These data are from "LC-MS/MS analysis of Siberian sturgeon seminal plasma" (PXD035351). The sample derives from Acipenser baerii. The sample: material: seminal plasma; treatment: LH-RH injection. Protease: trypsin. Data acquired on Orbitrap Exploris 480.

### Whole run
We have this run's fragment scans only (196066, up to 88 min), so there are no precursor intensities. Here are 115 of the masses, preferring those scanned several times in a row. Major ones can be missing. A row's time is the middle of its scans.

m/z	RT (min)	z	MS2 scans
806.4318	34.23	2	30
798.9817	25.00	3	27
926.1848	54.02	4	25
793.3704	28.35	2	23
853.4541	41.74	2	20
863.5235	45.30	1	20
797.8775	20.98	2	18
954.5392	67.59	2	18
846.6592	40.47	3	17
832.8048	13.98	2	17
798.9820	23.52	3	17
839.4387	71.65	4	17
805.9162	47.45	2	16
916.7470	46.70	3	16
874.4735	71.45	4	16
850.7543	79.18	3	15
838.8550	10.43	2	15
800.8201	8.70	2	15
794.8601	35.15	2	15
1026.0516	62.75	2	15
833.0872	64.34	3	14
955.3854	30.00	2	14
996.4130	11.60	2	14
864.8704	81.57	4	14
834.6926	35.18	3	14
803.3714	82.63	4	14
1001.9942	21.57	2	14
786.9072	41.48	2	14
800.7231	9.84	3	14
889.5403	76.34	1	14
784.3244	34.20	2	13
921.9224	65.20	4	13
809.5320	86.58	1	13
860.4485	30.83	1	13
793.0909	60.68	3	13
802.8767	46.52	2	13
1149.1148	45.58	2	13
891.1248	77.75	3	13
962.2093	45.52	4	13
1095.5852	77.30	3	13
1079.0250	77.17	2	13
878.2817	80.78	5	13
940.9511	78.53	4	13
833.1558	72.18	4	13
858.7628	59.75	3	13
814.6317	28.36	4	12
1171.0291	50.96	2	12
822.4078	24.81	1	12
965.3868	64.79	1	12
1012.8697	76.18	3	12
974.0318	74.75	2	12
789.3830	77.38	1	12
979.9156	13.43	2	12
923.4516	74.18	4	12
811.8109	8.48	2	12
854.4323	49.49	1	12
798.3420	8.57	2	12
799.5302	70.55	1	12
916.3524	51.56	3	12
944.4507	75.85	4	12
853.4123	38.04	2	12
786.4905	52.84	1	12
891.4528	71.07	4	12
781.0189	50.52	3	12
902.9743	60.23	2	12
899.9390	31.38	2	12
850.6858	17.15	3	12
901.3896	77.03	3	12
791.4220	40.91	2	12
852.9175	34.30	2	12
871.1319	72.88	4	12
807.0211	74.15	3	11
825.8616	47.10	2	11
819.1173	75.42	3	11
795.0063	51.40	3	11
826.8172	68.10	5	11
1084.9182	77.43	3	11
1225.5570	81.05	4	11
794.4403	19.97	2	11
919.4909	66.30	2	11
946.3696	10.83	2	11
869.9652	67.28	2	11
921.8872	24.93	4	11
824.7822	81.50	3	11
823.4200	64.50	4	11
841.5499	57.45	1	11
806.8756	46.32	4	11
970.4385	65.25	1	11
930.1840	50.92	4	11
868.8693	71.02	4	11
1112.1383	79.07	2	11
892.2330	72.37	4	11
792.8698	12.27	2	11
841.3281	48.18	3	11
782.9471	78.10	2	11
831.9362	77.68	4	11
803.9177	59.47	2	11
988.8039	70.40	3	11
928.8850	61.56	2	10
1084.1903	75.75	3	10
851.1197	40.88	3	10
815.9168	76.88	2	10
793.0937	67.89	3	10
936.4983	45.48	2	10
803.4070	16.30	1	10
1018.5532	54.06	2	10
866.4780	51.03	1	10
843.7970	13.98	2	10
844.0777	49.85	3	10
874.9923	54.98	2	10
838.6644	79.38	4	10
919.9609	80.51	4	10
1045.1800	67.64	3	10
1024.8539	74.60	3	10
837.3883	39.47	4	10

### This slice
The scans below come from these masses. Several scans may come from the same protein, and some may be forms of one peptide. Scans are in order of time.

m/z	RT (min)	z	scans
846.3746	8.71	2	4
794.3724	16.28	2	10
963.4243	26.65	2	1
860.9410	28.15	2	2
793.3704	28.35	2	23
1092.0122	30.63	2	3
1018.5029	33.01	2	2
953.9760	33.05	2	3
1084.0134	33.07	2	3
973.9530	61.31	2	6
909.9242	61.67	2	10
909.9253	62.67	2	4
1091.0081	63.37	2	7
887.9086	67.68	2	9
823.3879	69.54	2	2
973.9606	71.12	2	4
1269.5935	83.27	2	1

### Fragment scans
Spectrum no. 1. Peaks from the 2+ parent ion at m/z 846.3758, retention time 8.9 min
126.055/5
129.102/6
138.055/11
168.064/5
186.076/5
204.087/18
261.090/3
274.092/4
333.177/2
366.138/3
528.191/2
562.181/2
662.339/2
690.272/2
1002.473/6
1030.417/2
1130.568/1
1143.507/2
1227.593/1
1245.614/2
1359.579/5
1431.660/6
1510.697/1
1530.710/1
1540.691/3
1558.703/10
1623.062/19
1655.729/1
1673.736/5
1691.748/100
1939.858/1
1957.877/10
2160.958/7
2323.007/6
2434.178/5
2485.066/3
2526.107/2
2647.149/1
Best match: MEADDKPQDLSEKAD [firm]
From: Serum albumin 2 (EOD39_11471, A0A662YVA5, Acipenser ruthenus)
Fragment assignments: 333.177 = y3, 662.339 = y6, 1002.473 = y9, 1130.568 = y10, 1431.660 = y13, 261.090 = b2, 562.181 = b5, 690.272 = b6, 1030.417 = b9, 1143.507 = b10, 1359.579 = b12, 1558.703 = b14, 1227.593 = y11-H2O, 1540.691 = b14-H2O, 1530.710 = a14, 1691.748 = prec

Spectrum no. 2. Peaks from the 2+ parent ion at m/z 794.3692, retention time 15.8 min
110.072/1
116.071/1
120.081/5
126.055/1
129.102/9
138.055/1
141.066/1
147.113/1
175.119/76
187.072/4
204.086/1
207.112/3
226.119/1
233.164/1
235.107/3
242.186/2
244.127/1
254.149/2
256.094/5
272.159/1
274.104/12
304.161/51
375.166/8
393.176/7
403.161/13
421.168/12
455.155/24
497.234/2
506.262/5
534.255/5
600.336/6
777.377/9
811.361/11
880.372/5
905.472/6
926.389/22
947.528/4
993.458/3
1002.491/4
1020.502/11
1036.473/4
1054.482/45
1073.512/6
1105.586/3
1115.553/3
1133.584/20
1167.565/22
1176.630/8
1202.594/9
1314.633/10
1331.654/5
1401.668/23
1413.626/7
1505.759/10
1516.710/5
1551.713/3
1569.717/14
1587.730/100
Best match: ADSFIKDKDIC[+47.9847]ER [good]
From: Serum albumin 2 (EOD39_11471, A0A662YVA5, Acipenser ruthenus)
Fragment assignments: 175.119 = y1, 304.161 = y2, 455.155 = y3, 811.361 = y6, 926.389 = y7, 1054.482 = y8, 1167.565 = y9, 1314.633 = y10, 1401.668 = y11, 187.072 = b2, 274.104 = b3, 421.168 = b4, 534.255 = b5, 777.377 = b7, 905.472 = b8, 1020.502 = b9, 1133.584 = b10, 1413.626 = b12, 1036.473 = y8-H2O, 256.094 = b3-H2O, 403.161 = b4-H2O, 1002.491 = b9-H2O, 393.176 = a4, 506.262 = a5, 1105.586 = a10, 1587.730 = prec, 207.112 = internal SF-CO, 235.107 = internal SF, 242.186 = internal IK, 244.127 = internal KD, 120.081 = imm. F

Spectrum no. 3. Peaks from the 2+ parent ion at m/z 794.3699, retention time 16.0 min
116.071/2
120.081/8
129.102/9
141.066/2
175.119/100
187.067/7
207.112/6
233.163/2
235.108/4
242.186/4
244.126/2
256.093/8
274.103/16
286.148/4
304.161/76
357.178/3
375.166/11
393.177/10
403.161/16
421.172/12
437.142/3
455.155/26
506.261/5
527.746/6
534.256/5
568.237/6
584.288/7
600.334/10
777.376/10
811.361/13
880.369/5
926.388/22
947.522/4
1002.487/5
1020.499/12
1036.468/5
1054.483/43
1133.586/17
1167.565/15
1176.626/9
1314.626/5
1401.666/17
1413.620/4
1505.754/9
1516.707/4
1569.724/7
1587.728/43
Same precursor as scan 2 and at about the same time. Shared peaks include scan 2's y2, y3, y6, y7, y8, y9, y10 and y11.
Best match: ADSFIKDKDIC[+47.9847]ER [good]
From: Serum albumin 2 (EOD39_11471, A0A662YVA5, Acipenser ruthenus)
Fragment assignments: 175.119 = y1, 304.161 = y2, 455.155 = y3, 568.237 = y4, 811.361 = y6, 926.388 = y7, 1054.483 = y8, 527.746 = y8++, 1167.565 = y9, 584.288 = y9++, 1314.626 = y10, 1401.666 = y11, 1516.707 = y12, 274.103 = b3, 421.172 = b4, 534.256 = b5, 777.376 = b7, 1020.499 = b9, 1133.586 = b10, 1413.620 = b12, 286.148 = y2-H2O, 437.142 = y3-H2O, 1036.468 = y8-H2O, 256.093 = b3-H2O, 403.161 = b4-H2O, 1002.487 = b9-H2O, 393.177 = a4, 506.261 = a5, 1587.728 = prec, 207.112 = internal SF-CO, 235.108 = internal SF, 242.186 = internal IK, 120.081 = imm. F

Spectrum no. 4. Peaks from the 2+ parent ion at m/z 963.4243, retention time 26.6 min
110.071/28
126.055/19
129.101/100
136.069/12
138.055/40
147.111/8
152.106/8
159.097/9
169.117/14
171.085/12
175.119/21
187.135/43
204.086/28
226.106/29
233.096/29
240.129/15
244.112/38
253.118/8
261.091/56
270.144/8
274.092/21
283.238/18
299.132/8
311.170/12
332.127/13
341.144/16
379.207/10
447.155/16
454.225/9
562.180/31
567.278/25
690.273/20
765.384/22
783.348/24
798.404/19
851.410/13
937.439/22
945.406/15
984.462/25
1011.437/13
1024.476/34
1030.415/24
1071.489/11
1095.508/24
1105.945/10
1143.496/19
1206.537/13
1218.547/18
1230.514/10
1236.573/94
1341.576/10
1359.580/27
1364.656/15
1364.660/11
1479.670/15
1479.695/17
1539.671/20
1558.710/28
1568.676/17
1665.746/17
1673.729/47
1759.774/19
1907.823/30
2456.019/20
Compared with scan 1, the neutral mass is about 234.10 Da heavier. The peaks in common include scan 1's b2, b5, b6, b9, b10, b12 and b14. Moved by the same mass: that scan's y3 to 567.278 (y5 here), y9 to 1236.573 (y11 here), y10 to 1364.660 (y12 here), y13 to 1665.746 (y15 here).
Best match: MEADDKPQDLSEKADSF [firm]
From: Serum albumin 2 (EOD39_11471, A0A662YVA5, Acipenser ruthenus)
Fragment assignments: 253.118 = y2, 567.278 = y5, 783.348 = y7, 1236.573 = y11, 1364.660 = y12, 1479.695 = y13, 1665.746 = y15, 261.091 = b2, 332.127 = b3, 447.155 = b4, 562.180 = b5, 690.273 = b6, 1030.415 = b9, 1143.496 = b10, 1230.514 = b11, 1359.580 = b12, 1558.710 = b14, 1673.729 = b15, 1218.547 = y11-H2O, 1341.576 = b12-H2O, 233.096 = a2, 341.144 = internal PQD

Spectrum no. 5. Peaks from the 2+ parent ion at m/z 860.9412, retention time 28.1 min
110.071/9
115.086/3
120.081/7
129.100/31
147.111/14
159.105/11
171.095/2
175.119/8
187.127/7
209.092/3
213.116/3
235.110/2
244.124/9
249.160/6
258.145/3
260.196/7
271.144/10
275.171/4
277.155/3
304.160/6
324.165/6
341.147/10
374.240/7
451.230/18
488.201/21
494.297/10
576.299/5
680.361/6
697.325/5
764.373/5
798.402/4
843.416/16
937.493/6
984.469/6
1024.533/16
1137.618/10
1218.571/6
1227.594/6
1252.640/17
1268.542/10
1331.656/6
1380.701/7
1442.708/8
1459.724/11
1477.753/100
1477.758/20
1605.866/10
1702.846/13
Best match: DKPQDLSEKADSFIK [firm]
From: Serum albumin 2 (EOD39_11471, A0A662YVA5, Acipenser ruthenus)
Fragment assignments: 147.111 = y1, 260.196 = y2, 494.297 = y4, 680.361 = y6, 937.493 = y8, 1024.533 = y9, 1137.618 = y10, 1252.640 = y11, 1380.701 = y12, 1477.753 = y13, 1605.866 = y14, 1227.594 = b11, 1459.724 = y13-H2O, 451.230 = b4-H2O, 258.145 = internal EK, 341.147 = internal PQD, 120.081 = imm. F

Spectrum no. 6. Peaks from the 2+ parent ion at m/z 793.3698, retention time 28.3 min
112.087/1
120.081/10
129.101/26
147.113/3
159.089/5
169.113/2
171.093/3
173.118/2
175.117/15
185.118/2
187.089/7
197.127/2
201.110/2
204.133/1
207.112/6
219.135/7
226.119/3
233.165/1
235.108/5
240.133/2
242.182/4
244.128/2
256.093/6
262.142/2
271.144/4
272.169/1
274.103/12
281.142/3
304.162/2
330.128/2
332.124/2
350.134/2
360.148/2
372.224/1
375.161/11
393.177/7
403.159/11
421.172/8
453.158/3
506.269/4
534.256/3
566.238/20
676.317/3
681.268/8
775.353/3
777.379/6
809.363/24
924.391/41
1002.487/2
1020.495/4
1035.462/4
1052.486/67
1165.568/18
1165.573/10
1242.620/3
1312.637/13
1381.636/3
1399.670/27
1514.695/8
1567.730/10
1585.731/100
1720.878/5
Compared with scan 2, this peptide measures about 2.00 Da lighter. Recurring here: that scan's b3, b4, b5, b7, b9, y1 and y2. Shifted by that mass: that scan's y3 to 453.158, y6 to 809.363, y7 to 924.391, y8 to 1052.486, y9 to 1165.568.
Best match: ADSFIKDKDIC[+45.9877]ER [firm]
From: Serum albumin 2 (EOD39_11471, A0A662YVA5, Acipenser ruthenus)
Fragment assignments: 175.117 = y1, 304.162 = y2, 453.158 = y3, 566.238 = y4, 681.268 = y5, 809.363 = y6, 924.391 = y7, 1052.486 = y8, 1165.568 = y9, 1312.637 = y10, 1399.670 = y11, 1514.695 = y12, 274.103 = b3, 421.172 = b4, 534.256 = b5, 777.379 = b7, 1020.495 = b9, 1035.462 = y8-NH3, 256.093 = b3-H2O, 403.159 = b4-H2O, 1002.487 = b9-H2O, 393.177 = a4, 1585.731 = prec, 207.112 = internal SF-CO, 235.108 = internal SF, 244.128 = internal KD, 332.124 = internal DSF-H2O, 350.134 = internal DSF, 372.224 = internal KDK, 112.087 = imm. R-NH3, 120.081 = imm. F

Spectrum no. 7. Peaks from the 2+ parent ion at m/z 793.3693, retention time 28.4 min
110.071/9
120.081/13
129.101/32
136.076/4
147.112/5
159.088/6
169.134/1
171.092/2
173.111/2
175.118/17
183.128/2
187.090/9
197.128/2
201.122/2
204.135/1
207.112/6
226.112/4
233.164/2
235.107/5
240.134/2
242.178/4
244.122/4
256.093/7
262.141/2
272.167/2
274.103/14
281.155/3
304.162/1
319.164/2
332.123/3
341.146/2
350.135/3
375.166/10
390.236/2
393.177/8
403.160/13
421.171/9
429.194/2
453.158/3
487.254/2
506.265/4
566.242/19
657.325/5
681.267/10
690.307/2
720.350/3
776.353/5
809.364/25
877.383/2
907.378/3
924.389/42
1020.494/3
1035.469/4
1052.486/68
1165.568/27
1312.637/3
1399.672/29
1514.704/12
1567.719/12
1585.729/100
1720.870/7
Same precursor as scan 6 and at about the same time. Recurring here: that scan's y5, y6, y7, y8, y9, y10, y11 and y12.
Best match: ADSFIKDKDIC[+45.9877]ER [firm]
From: Serum albumin 2 (EOD39_11471, A0A662YVA5, Acipenser ruthenus)
Fragment assignments: 175.118 = y1, 304.162 = y2, 453.158 = y3, 566.242 = y4, 681.267 = y5, 809.364 = y6, 924.389 = y7, 1052.486 = y8, 1165.568 = y9, 1312.637 = y10, 1399.672 = y11, 1514.704 = y12, 274.103 = b3, 421.171 = b4, 1020.494 = b9, 256.093 = b3-H2O, 403.160 = b4-H2O, 393.177 = a4, 1585.729 = prec, 207.112 = internal SF-CO, 235.107 = internal SF, 332.123 = internal DSF-H2O, 350.135 = internal DSF, 487.254 = internal KDKD, 120.081 = imm. F

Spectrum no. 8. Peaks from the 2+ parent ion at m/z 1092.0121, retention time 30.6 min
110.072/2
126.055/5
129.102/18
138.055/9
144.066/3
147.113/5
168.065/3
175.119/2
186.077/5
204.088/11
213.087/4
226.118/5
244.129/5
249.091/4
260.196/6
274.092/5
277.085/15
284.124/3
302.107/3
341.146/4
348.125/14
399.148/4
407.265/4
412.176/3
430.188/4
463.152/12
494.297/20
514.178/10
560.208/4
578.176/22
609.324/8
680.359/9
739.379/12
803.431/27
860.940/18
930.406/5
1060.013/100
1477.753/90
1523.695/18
Relative to scan 5, this peptide measures about 462.14 Da heavier. The peaks in common include scan 5's y1, y2, y4, y6 and y13.
Best match: M[+15.9949]EADDKPQDLSEKADSFIK [firm]
From: Serum albumin 2 (EOD39_11471, A0A662YVA5, Acipenser ruthenus)
Fragment assignments: 147.113 = y1, 260.196 = y2, 407.265 = y3, 494.297 = y4, 609.324 = y5, 680.359 = y6, 1477.753 = y13, 739.379 = y13++, 803.431 = y14++, 860.940 = y15++, 277.085 = b2, 348.125 = b3, 463.152 = b4, 578.176 = b5, 129.102 = y1-H2O, 213.087 = b2-CH4SO, 284.124 = b3-CH4SO, 399.148 = b4-CH4SO, 514.178 = b5-CH4SO, 249.091 = a2, 1060.013 = prec-CH4SO++, 226.118 = internal PQ, 244.129 = internal DK, 341.146 = internal PQD

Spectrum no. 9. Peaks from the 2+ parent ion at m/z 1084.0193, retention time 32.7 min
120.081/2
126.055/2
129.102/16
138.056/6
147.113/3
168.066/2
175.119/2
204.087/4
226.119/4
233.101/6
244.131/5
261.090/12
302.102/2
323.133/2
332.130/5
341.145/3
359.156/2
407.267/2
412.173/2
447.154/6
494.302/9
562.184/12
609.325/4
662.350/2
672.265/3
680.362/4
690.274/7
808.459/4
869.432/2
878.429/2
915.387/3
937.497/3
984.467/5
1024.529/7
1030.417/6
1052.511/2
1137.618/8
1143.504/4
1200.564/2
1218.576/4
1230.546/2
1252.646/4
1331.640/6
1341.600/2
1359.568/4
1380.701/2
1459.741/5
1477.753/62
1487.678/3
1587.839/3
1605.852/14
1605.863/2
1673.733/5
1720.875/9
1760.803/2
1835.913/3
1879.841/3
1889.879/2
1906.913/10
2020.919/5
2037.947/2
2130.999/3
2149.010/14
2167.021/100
Compared with scan 8, this peptide measures about 15.99 Da lighter. Recurring here: scan 8's y1, y3, y4, y5, y6 and y13. Shifted by that mass: that scan's b3 to 332.130, b5 to 562.184.
Best match: MEADDKPQDLSEKADSFIK [firm]
From: Serum albumin 2 (EOD39_11471, A0A662YVA5, Acipenser ruthenus)
Fragment assignments: 147.113 = y1, 407.267 = y3, 494.302 = y4, 609.325 = y5, 680.362 = y6, 808.459 = y7, 937.497 = y8, 1024.529 = y9, 1137.618 = y10, 1252.646 = y11, 1380.701 = y12, 1477.753 = y13, 1605.852 = y14, 1720.875 = y15, 1835.913 = y16, 261.090 = b2, 332.130 = b3, 447.154 = b4, 562.184 = b5, 690.274 = b6, 915.387 = b8, 1030.417 = b9, 1143.504 = b10, 1230.546 = b11, 1359.568 = b12, 1487.678 = b13, 1673.733 = b15, 2020.919 = b18, 129.102 = y1-H2O, 662.350 = y6-H2O, 1459.741 = y13-H2O, 1587.839 = y14-H2O, 672.265 = b6-H2O, 2167.021 = prec, 226.119 = internal PQ, 244.131 = internal DK, 341.145 = internal PQD, 359.156 = internal DDK, 120.081 = imm. F

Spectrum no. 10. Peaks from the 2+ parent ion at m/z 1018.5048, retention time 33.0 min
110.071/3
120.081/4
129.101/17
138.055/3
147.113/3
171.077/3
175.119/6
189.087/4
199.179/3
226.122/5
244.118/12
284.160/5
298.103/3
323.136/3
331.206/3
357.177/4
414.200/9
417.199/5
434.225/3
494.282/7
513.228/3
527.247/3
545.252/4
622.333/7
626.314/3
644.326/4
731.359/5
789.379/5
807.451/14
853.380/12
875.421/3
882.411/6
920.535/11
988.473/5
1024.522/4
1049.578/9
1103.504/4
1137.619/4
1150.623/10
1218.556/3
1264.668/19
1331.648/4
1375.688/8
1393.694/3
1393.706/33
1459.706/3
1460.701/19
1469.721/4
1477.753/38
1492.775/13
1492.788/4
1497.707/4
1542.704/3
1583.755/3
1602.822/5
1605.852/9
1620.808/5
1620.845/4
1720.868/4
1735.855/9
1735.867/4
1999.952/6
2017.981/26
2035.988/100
Against scan 9, this peptide measures about 131.03 Da lighter. Recurring here: that scan's y1, y9, y10, y13, y14 and y15. Shifted by that mass: that scan's b15 to 1542.704 (b14 here).
Best match: EADDKPQDLSEKADSFIK [good]
From: Serum albumin 2 (EOD39_11471, A0A662YVA5, Acipenser ruthenus)
Fragment assignments: 147.113 = y1, 1024.522 = y9, 1137.619 = y10, 1477.753 = y13, 1605.852 = y14, 1720.868 = y15, 1542.704 = b14, 129.101 = y1-H2O, 1460.701 = y13-NH3, 298.103 = b3-H2O, 2035.988 = prec, 120.081 = imm. F

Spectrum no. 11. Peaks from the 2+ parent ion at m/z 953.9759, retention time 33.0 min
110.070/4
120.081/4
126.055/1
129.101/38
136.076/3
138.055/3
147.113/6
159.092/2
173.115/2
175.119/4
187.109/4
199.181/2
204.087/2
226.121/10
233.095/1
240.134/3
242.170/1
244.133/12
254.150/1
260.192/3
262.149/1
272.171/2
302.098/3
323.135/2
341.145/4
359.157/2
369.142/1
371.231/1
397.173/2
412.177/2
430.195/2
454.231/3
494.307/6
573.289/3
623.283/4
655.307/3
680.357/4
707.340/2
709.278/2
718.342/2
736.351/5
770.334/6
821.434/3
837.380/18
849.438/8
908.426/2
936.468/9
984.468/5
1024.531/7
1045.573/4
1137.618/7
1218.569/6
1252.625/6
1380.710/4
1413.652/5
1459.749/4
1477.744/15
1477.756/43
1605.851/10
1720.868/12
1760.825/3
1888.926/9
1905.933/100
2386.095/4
Compared with scan 10, this peptide measures about 129.06 Da lighter. Shared peaks include that scan's y1, y9, y10, y13, y14 and y15. Moved by the same mass: that scan's b14 to 1413.652 (b13 here).
Best match: ADDKPQDLSEKADSFIK [firm]
From: Serum albumin 2 (EOD39_11471, A0A662YVA5, Acipenser ruthenus)
Fragment assignments: 147.113 = y1, 260.192 = y2, 494.307 = y4, 680.357 = y6, 1024.531 = y9, 1137.618 = y10, 1252.625 = y11, 1380.710 = y12, 1477.756 = y13, 1605.851 = y14, 1720.868 = y15, 302.098 = b3, 430.195 = b4, 655.307 = b6, 770.334 = b7, 1413.652 = b13, 707.340 = b13++, 1760.825 = b16, 129.101 = y1-H2O, 1459.749 = y13-H2O, 412.177 = b4-H2O, 341.145 = internal PQD, 359.157 = internal DDK, 454.231 = internal PQDL, 120.081 = imm. F

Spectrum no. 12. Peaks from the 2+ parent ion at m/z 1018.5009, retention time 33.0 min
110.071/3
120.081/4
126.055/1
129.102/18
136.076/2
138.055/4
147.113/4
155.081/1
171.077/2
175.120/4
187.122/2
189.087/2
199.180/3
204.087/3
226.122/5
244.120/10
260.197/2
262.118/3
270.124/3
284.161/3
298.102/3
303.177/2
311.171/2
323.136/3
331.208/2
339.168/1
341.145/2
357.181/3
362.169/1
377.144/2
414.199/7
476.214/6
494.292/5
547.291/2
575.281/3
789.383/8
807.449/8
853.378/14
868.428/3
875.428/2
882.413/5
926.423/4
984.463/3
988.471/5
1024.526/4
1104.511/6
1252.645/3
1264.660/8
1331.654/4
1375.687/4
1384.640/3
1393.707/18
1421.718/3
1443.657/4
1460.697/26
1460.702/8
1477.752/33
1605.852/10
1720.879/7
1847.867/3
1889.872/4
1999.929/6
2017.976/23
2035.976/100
Same precursor as scan 10 and at about the same time. Recurring here: scan 10's y1, y9, y13, y14 and y15.
Best match: EADDKPQDLSEKADSFIK [good]
From: Serum albumin 2 (EOD39_11471, A0A662YVA5, Acipenser ruthenus)
Fragment assignments: 147.113 = y1, 260.197 = y2, 494.292 = y4, 1024.526 = y9, 1252.645 = y11, 1477.752 = y13, 1605.852 = y14, 1720.879 = y15, 1889.872 = b17, 129.102 = y1-H2O, 1460.702 = y13-NH3, 298.102 = b3-H2O, 2035.976 = prec, 120.081 = imm. F

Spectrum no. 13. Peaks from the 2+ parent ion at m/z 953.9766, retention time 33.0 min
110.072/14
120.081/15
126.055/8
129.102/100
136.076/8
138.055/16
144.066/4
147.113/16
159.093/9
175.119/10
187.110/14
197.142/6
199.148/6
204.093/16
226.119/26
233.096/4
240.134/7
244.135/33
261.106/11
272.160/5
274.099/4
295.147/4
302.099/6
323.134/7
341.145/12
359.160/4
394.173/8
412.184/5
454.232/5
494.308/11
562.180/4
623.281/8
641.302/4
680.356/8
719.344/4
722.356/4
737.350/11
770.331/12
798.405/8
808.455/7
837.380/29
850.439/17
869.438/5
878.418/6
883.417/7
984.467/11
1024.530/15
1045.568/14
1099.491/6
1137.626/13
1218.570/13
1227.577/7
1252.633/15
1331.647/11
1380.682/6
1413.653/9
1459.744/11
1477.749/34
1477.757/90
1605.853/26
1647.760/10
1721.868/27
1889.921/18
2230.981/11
The same precursor as scan 11 and at about the same time. Recurring here: scan 11's y1, y6, y9, y10, y11, y12, y13 and y14.
Best match: ADDKPQDLSEKADSFIK [firm]
From: Serum albumin 2 (EOD39_11471, A0A662YVA5, Acipenser ruthenus)
Fragment assignments: 147.113 = y1, 680.356 = y6, 808.455 = y7, 1024.530 = y9, 1137.626 = y10, 1252.633 = y11, 1380.682 = y12, 1477.757 = y13, 1605.853 = y14, 302.099 = b3, 770.331 = b7, 883.417 = b8, 1099.491 = b10, 1227.577 = b11, 1413.653 = b13, 1647.760 = b15, 129.102 = y1-H2O, 1459.744 = y13-H2O, 412.184 = b4-H2O, 641.302 = b12-NH3++, 274.099 = a3, 341.145 = internal PQD, 454.232 = internal PQDL, 120.081 = imm. F

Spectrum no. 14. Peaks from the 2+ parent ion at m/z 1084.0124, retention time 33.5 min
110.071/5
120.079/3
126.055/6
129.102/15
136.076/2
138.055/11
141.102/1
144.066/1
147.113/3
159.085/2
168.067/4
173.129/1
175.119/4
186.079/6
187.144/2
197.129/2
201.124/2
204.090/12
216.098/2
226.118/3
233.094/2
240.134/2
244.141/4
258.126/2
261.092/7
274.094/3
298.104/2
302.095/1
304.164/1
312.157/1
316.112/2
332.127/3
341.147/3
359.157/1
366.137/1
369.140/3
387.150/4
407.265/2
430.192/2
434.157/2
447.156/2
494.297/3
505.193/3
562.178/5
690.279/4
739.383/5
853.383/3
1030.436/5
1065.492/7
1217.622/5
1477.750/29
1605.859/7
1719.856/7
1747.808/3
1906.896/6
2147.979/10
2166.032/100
The same precursor as scan 9. The peaks in common include scan 9's b4, b5, b6, y1, y3, y4, y13 and y14.
Best match: MEADDKPQDLSEKADSFIK [good]
From: Serum albumin 2 (EOD39_11471, A0A662YVA5, Acipenser ruthenus)
Fragment assignments: 147.113 = y1, 407.265 = y3, 494.297 = y4, 1477.750 = y13, 739.383 = y13++, 1605.859 = y14, 261.092 = b2, 332.127 = b3, 447.156 = b4, 562.178 = b5, 690.279 = b6, 129.102 = y1-H2O, 233.094 = a2, 298.104 = internal EAD-H2O, 316.112 = internal EAD, 341.147 = internal PQD, 359.157 = internal DDK, 430.192 = internal ADDK, 120.079 = imm. F

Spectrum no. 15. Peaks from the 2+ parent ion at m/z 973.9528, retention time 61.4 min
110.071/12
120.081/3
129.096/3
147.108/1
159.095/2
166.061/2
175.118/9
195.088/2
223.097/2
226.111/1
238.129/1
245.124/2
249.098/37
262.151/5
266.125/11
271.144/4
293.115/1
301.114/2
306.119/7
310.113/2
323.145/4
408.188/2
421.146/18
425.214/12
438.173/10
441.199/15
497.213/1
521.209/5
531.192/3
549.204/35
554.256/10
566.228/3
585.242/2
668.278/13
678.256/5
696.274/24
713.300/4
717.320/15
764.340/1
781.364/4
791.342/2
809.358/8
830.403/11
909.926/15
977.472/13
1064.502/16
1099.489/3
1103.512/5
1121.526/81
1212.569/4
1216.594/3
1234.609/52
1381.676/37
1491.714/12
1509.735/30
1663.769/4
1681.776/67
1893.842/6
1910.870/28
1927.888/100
Best match: QHGDQFLGSFLYEYSR [firm]
From: Serum albumin 2 (EOD39_11471, A0A662YVA5, Acipenser ruthenus)
Fragment assignments: 175.118 = y1, 262.151 = y2, 425.214 = y3, 554.256 = y4, 717.320 = y5, 830.403 = y6, 977.472 = y7, 1064.502 = y8, 1121.526 = y9, 1234.609 = y10, 1381.676 = y11, 1509.735 = y12, 1681.776 = y14, 909.926 = y15++, 266.125 = b2, 323.145 = b3, 438.173 = b4, 566.228 = b5, 713.300 = b6, 245.124 = y2-NH3, 408.188 = y3-NH3, 1103.512 = y9-H2O, 1216.594 = y10-H2O, 1491.714 = y12-H2O, 1663.769 = y14-H2O, 249.098 = b2-NH3, 306.119 = b3-NH3, 421.146 = b4-NH3, 549.204 = b5-NH3, 696.274 = b6-NH3, 809.358 = b7-NH3, 1099.489 = b10-H2O, 1212.569 = b11-H2O, 238.129 = a2, 195.088 = internal HG, 293.115 = internal YE, 301.114 = internal GDQ, 310.113 = internal HGD, 110.071 = imm. H, 120.081 = imm. F

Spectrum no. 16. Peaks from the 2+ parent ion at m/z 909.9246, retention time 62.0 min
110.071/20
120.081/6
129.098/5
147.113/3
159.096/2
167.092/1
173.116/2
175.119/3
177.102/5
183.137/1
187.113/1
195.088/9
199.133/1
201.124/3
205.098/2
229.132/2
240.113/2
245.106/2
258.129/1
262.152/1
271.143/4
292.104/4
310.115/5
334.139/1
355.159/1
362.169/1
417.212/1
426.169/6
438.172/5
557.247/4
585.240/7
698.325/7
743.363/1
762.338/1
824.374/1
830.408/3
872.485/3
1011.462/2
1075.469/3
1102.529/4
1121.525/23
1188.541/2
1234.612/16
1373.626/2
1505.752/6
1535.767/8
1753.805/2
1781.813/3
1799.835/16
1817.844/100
Compared with scan 15, this peptide measures about 128.06 Da lighter. The peaks in common include that scan's y1, y2, y6, y9 and y10. Shifted by that mass: that scan's b3 to 195.088 (b2 here), b4 to 310.115 (b3 here), b5 to 438.172 (b4 here), b6 to 585.240 (b5 here).
Best match: HGDQFLGSFLYEYSR [firm]
From: Serum albumin 2 (EOD39_11471, A0A662YVA5, Acipenser ruthenus)
Fragment assignments: 175.119 = y1, 262.152 = y2, 830.408 = y6, 1121.525 = y9, 1234.612 = y10, 195.088 = b2, 310.115 = b3, 438.172 = b4, 585.240 = b5, 698.325 = b6, 1102.529 = b10, 292.104 = b3-H2O, 824.374 = b8-H2O, 167.092 = a2, 557.247 = a5, 110.071 = imm. H, 120.081 = imm. F

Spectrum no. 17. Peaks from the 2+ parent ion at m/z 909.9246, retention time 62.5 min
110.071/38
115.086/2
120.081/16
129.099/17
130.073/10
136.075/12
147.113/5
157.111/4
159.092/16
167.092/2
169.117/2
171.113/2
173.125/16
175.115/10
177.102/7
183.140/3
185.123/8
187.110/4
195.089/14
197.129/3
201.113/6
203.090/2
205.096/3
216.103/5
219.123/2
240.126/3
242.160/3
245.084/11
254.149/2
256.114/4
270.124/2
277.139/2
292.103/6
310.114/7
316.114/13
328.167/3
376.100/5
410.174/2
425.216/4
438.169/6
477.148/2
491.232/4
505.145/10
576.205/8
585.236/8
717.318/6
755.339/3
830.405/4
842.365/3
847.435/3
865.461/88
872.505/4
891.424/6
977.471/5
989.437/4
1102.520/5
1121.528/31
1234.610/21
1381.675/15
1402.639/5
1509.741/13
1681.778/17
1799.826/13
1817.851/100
Same precursor as scan 16. Recurring here: that scan's b2, b3, b4, b5, b10, y6, y9 and y10.
Best match: HGDQFLGSFLYEYSR [firm]
From: Serum albumin 2 (EOD39_11471, A0A662YVA5, Acipenser ruthenus)
Fragment assignments: 425.216 = y3, 717.318 = y5, 830.405 = y6, 977.471 = y7, 1121.528 = y9, 1234.610 = y10, 1381.675 = y11, 1509.741 = y12, 1681.778 = y14, 195.089 = b2, 310.114 = b3, 438.169 = b4, 585.236 = b5, 755.339 = b7, 842.365 = b8, 989.437 = b9, 1102.520 = b10, 292.103 = b3-H2O, 167.092 = a2, 410.174 = a4, 110.071 = imm. H, 120.081 = imm. F, 136.075 = imm. Y

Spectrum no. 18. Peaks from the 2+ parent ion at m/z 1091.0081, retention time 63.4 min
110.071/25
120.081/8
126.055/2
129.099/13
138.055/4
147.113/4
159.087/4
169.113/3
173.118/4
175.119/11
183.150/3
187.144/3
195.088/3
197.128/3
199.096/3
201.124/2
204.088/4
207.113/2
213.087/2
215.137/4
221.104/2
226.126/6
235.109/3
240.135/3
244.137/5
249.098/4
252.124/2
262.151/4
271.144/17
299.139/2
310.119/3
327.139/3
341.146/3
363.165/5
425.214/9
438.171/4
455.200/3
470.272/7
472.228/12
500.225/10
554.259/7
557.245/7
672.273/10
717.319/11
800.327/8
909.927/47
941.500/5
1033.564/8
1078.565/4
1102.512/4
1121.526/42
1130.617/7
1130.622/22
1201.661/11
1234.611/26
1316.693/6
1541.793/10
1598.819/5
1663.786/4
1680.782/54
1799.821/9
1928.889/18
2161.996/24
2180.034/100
Against scan 15, the neutral mass is about 234.11 Da heavier. The peaks in common include scan 15's y1, y2, y3, y4, y5, y9, y10 and y15++. Shifted by that mass: scan 15's b2 to 500.225 (b4 here), b3 to 557.245 (b5 here), b4 to 672.273 (b6 here), b5 to 800.327 (b7 here).
Best match: YAQHGDQFLGSFLYEYSR [firm]
From: Serum albumin 2 (EOD39_11471, A0A662YVA5, Acipenser ruthenus)
Fragment assignments: 175.119 = y1, 262.151 = y2, 425.214 = y3, 554.259 = y4, 717.319 = y5, 1121.526 = y9, 1234.611 = y10, 909.927 = y15++, 235.109 = b2, 363.165 = b3, 500.225 = b4, 557.245 = b5, 672.273 = b6, 800.327 = b7, 1663.786 = y14-H2O, 1928.889 = y16-H2O, 207.113 = a2, 472.228 = a4, 438.171 = internal QHGD, 110.071 = imm. H, 120.081 = imm. F

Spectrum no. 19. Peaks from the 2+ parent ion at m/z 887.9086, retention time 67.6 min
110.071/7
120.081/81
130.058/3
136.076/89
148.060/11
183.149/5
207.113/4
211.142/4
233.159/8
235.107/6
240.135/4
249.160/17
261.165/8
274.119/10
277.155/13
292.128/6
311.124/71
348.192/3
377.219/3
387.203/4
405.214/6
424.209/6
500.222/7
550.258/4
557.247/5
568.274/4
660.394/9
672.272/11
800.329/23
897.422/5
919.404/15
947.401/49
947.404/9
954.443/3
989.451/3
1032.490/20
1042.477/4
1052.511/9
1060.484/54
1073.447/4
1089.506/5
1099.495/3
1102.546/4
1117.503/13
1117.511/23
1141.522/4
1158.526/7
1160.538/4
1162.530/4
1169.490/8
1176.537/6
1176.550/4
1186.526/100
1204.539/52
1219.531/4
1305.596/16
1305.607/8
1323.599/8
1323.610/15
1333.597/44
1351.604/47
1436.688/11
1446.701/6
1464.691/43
Relative to scan 18, this peptide measures about 406.20 Da lighter. The peaks in common include scan 18's b2, b4, b5, b6 and b7. Shifted by that mass: scan 18's y4 to 148.060 (y1 here), y5 to 311.124 (y2 here).
Best match: YAQHGDQFLGSFLYE [firm]
From: Serum albumin 2 (EOD39_11471, A0A662YVA5, Acipenser ruthenus)
Fragment assignments: 148.060 = y1, 311.124 = y2, 424.209 = y3, 235.107 = b2, 500.222 = b4, 557.247 = b5, 672.272 = b6, 800.329 = b7, 947.401 = b8, 1060.484 = b9, 1117.503 = b10, 1204.539 = b11, 1351.604 = b12, 1464.691 = b13, 1042.477 = b9-H2O, 1099.495 = b10-H2O, 1186.526 = b11-H2O, 1333.597 = b12-H2O, 207.113 = a2, 919.404 = a8, 1032.490 = a9, 1089.506 = a10, 1176.537 = a11, 1323.610 = a12, 1436.688 = a13, 249.160 = internal LY-CO, 274.119 = internal GSF-H2O, 277.155 = internal LY, 292.128 = internal GSF, 348.192 = internal SFL, 405.214 = internal FLGS, 110.071 = imm. H, 120.081 = imm. F, 136.076 = imm. Y

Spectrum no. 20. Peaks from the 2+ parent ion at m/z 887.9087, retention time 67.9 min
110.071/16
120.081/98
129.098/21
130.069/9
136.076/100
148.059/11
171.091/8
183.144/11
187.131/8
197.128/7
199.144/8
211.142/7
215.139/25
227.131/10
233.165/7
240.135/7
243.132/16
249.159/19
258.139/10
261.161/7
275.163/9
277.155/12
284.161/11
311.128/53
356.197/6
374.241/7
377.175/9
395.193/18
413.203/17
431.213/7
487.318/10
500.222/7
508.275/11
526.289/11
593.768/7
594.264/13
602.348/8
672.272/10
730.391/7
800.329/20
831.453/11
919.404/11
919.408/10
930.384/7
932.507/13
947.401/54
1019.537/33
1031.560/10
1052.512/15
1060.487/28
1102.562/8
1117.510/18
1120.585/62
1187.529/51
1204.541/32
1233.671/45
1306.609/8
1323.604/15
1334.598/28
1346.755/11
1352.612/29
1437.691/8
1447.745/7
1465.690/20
The same precursor as scan 19 and at about the same time. The peaks in common include scan 19's b6, b7, b8, b9, b10, b11, y1 and y2.
Best match: YAQHGDQFLGSFLYE [firm]
From: Serum albumin 2 (EOD39_11471, A0A662YVA5, Acipenser ruthenus)
Fragment assignments: 148.059 = y1, 311.128 = y2, 500.222 = b4, 672.272 = b6, 800.329 = b7, 947.401 = b8, 1060.487 = b9, 1117.510 = b10, 1204.541 = b11, 930.384 = b8-NH3, 1187.529 = b11-NH3, 593.768 = b11-H2O++, 594.264 = b11-NH3++, 1334.598 = b12-NH3, 919.408 = a8, 233.165 = internal FL-CO, 249.159 = internal LY-CO, 261.161 = internal FL, 277.155 = internal LY, 110.071 = imm. H, 120.081 = imm. F, 136.076 = imm. Y

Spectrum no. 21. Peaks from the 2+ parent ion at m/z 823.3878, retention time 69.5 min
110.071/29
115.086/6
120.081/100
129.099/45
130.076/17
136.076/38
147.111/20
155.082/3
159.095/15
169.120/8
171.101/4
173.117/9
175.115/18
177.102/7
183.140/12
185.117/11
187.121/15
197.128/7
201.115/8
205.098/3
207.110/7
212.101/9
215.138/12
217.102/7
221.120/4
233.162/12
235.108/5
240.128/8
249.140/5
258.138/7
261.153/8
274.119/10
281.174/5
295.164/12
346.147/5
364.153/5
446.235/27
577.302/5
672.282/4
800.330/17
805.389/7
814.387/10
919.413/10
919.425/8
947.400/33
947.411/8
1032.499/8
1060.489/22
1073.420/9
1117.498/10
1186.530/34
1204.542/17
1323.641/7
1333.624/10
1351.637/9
Relative to scan 19, this peptide measures about 129.04 Da lighter. Shared peaks include that scan's b2, b6, b7, b8, b9, b10 and b11. Shifted by that mass: scan 19's y3 to 295.164 (y2 here).
Best match: YAQHGDQFLGSFLY [firm]
From: Serum albumin 2 (EOD39_11471, A0A662YVA5, Acipenser ruthenus)
Fragment assignments: 295.164 = y2, 235.108 = b2, 672.282 = b6, 800.330 = b7, 947.400 = b8, 1060.489 = b9, 1117.498 = b10, 1204.542 = b11, 346.147 = b3-NH3, 1186.530 = b11-H2O, 207.110 = a2, 814.387 = prec-H2O++, 110.071 = imm. H, 120.081 = imm. F, 136.076 = imm. Y

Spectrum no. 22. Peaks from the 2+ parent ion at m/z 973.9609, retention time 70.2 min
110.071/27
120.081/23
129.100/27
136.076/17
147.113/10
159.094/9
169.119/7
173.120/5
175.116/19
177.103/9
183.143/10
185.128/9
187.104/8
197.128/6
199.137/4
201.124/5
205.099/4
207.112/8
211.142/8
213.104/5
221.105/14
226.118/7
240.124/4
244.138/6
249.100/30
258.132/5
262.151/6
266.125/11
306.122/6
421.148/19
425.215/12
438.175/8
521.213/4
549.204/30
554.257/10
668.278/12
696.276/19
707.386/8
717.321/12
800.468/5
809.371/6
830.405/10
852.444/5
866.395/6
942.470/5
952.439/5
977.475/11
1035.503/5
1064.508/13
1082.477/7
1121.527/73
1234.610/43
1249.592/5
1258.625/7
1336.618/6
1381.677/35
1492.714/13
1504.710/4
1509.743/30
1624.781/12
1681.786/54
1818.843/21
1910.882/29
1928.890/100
The same precursor as scan 15, but 9 min later. The peaks in common include that scan's y6, y7, y8, y9, y10, y11, y12 and y14.
Best match: QHGDQFLGSFLYEYSR [firm]
From: Serum albumin 2 (EOD39_11471, A0A662YVA5, Acipenser ruthenus)
Fragment assignments: 262.151 = y2, 425.215 = y3, 554.257 = y4, 717.321 = y5, 830.405 = y6, 977.475 = y7, 1064.508 = y8, 1121.527 = y9, 1234.610 = y10, 1381.677 = y11, 1509.743 = y12, 1681.786 = y14, 1818.843 = y15, 266.125 = b2, 438.175 = b4, 244.138 = y2-H2O, 1492.714 = y12-NH3, 249.100 = b2-NH3, 306.122 = b3-NH3, 421.148 = b4-NH3, 549.204 = b5-NH3, 696.276 = b6-NH3, 110.071 = imm. H, 120.081 = imm. F, 136.076 = imm. Y

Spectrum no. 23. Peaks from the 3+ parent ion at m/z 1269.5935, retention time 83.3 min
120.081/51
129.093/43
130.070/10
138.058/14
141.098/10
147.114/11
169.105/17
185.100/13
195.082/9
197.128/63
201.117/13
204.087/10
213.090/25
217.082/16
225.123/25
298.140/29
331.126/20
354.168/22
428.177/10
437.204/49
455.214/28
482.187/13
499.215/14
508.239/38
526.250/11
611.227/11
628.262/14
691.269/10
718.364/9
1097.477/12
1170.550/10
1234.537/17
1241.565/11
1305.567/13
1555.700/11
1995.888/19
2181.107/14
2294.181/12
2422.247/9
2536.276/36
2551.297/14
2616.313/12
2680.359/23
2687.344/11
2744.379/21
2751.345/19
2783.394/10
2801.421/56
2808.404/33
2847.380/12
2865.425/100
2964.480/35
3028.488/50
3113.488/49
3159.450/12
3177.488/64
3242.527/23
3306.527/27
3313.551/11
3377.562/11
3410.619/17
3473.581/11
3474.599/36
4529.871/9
Best match: TDNPAEC[+45.9877]YGGTEEQLALAIKDHLAHVQQMC[+45.9877]AVEK at M+2 [good]
From: Serum albumin 2 (EOD39_11471, A0A662YVA5, Acipenser ruthenus)
Fragment assignments: 147.114 = y1, 2751.345 = y24, 2808.404 = y25, 2865.425 = y26, 3028.488 = y27, 3177.488 = y28, 3306.527 = y29, 3377.562 = y30, 3474.599 = y31, 217.082 = b2, 331.126 = b3, 428.177 = b4, 499.215 = b5, 628.262 = b6, 130.070 = y2-NH3++, 2847.380 = y26-H2O, 3159.450 = y28-H2O, 482.187 = b5-NH3, 611.227 = b6-NH3, 298.140 = internal PAE

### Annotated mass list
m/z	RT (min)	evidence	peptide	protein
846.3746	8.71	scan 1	MEADDKPQDLSEKAD	Serum albumin 2 (A0A662YVA5)
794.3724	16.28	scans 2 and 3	ADSFIKDKDIC[+47.9847]ER	Serum albumin 2 (A0A662YVA5)
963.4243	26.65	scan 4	MEADDKPQDLSEKADSF	Serum albumin 2 (A0A662YVA5)
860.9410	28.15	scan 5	DKPQDLSEKADSFIK	Serum albumin 2 (A0A662YVA5)
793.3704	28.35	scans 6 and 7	ADSFIKDKDIC[+45.9877]ER	Serum albumin 2 (A0A662YVA5)
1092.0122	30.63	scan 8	M[+15.9949]EADDKPQDLSEKADSFIK	Serum albumin 2 (A0A662YVA5)
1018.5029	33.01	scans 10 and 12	EADDKPQDLSEKADSFIK	Serum albumin 2 (A0A662YVA5)
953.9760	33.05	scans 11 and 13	ADDKPQDLSEKADSFIK	Serum albumin 2 (A0A662YVA5)
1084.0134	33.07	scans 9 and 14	MEADDKPQDLSEKADSFIK	Serum albumin 2 (A0A662YVA5)
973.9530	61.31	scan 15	QHGDQFLGSFLYEYSR	Serum albumin 2 (A0A662YVA5)
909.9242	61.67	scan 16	HGDQFLGSFLYEYSR	Serum albumin 2 (A0A662YVA5)
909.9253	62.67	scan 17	HGDQFLGSFLYEYSR	Serum albumin 2 (A0A662YVA5)
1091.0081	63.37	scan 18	YAQHGDQFLGSFLYEYSR	Serum albumin 2 (A0A662YVA5)
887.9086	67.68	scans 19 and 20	YAQHGDQFLGSFLYE	Serum albumin 2 (A0A662YVA5)
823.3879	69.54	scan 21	YAQHGDQFLGSFLY	Serum albumin 2 (A0A662YVA5)
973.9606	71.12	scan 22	QHGDQFLGSFLYEYSR	Serum albumin 2 (A0A662YVA5)
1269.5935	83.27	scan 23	TDNPAEC[+45.9877]YGGTEEQLALAIKDHLAHVQQMC[+45.9877]AVEK at M+2	Serum albumin 2 (A0A662YVA5)

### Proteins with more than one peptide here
- Scans 1, 2, 3, 4, 5, 6, 7, 8, 9, 10, 11, 12, 13, 14, 15, 16, 17, 18, 19, 20, 21, 22 and 23: 13 peptides of Serum albumin 2 (EOD39_11471, A0A662YVA5, Acipenser ruthenus). These scans cover residues 357-400 and 427-460 of its 690 residues.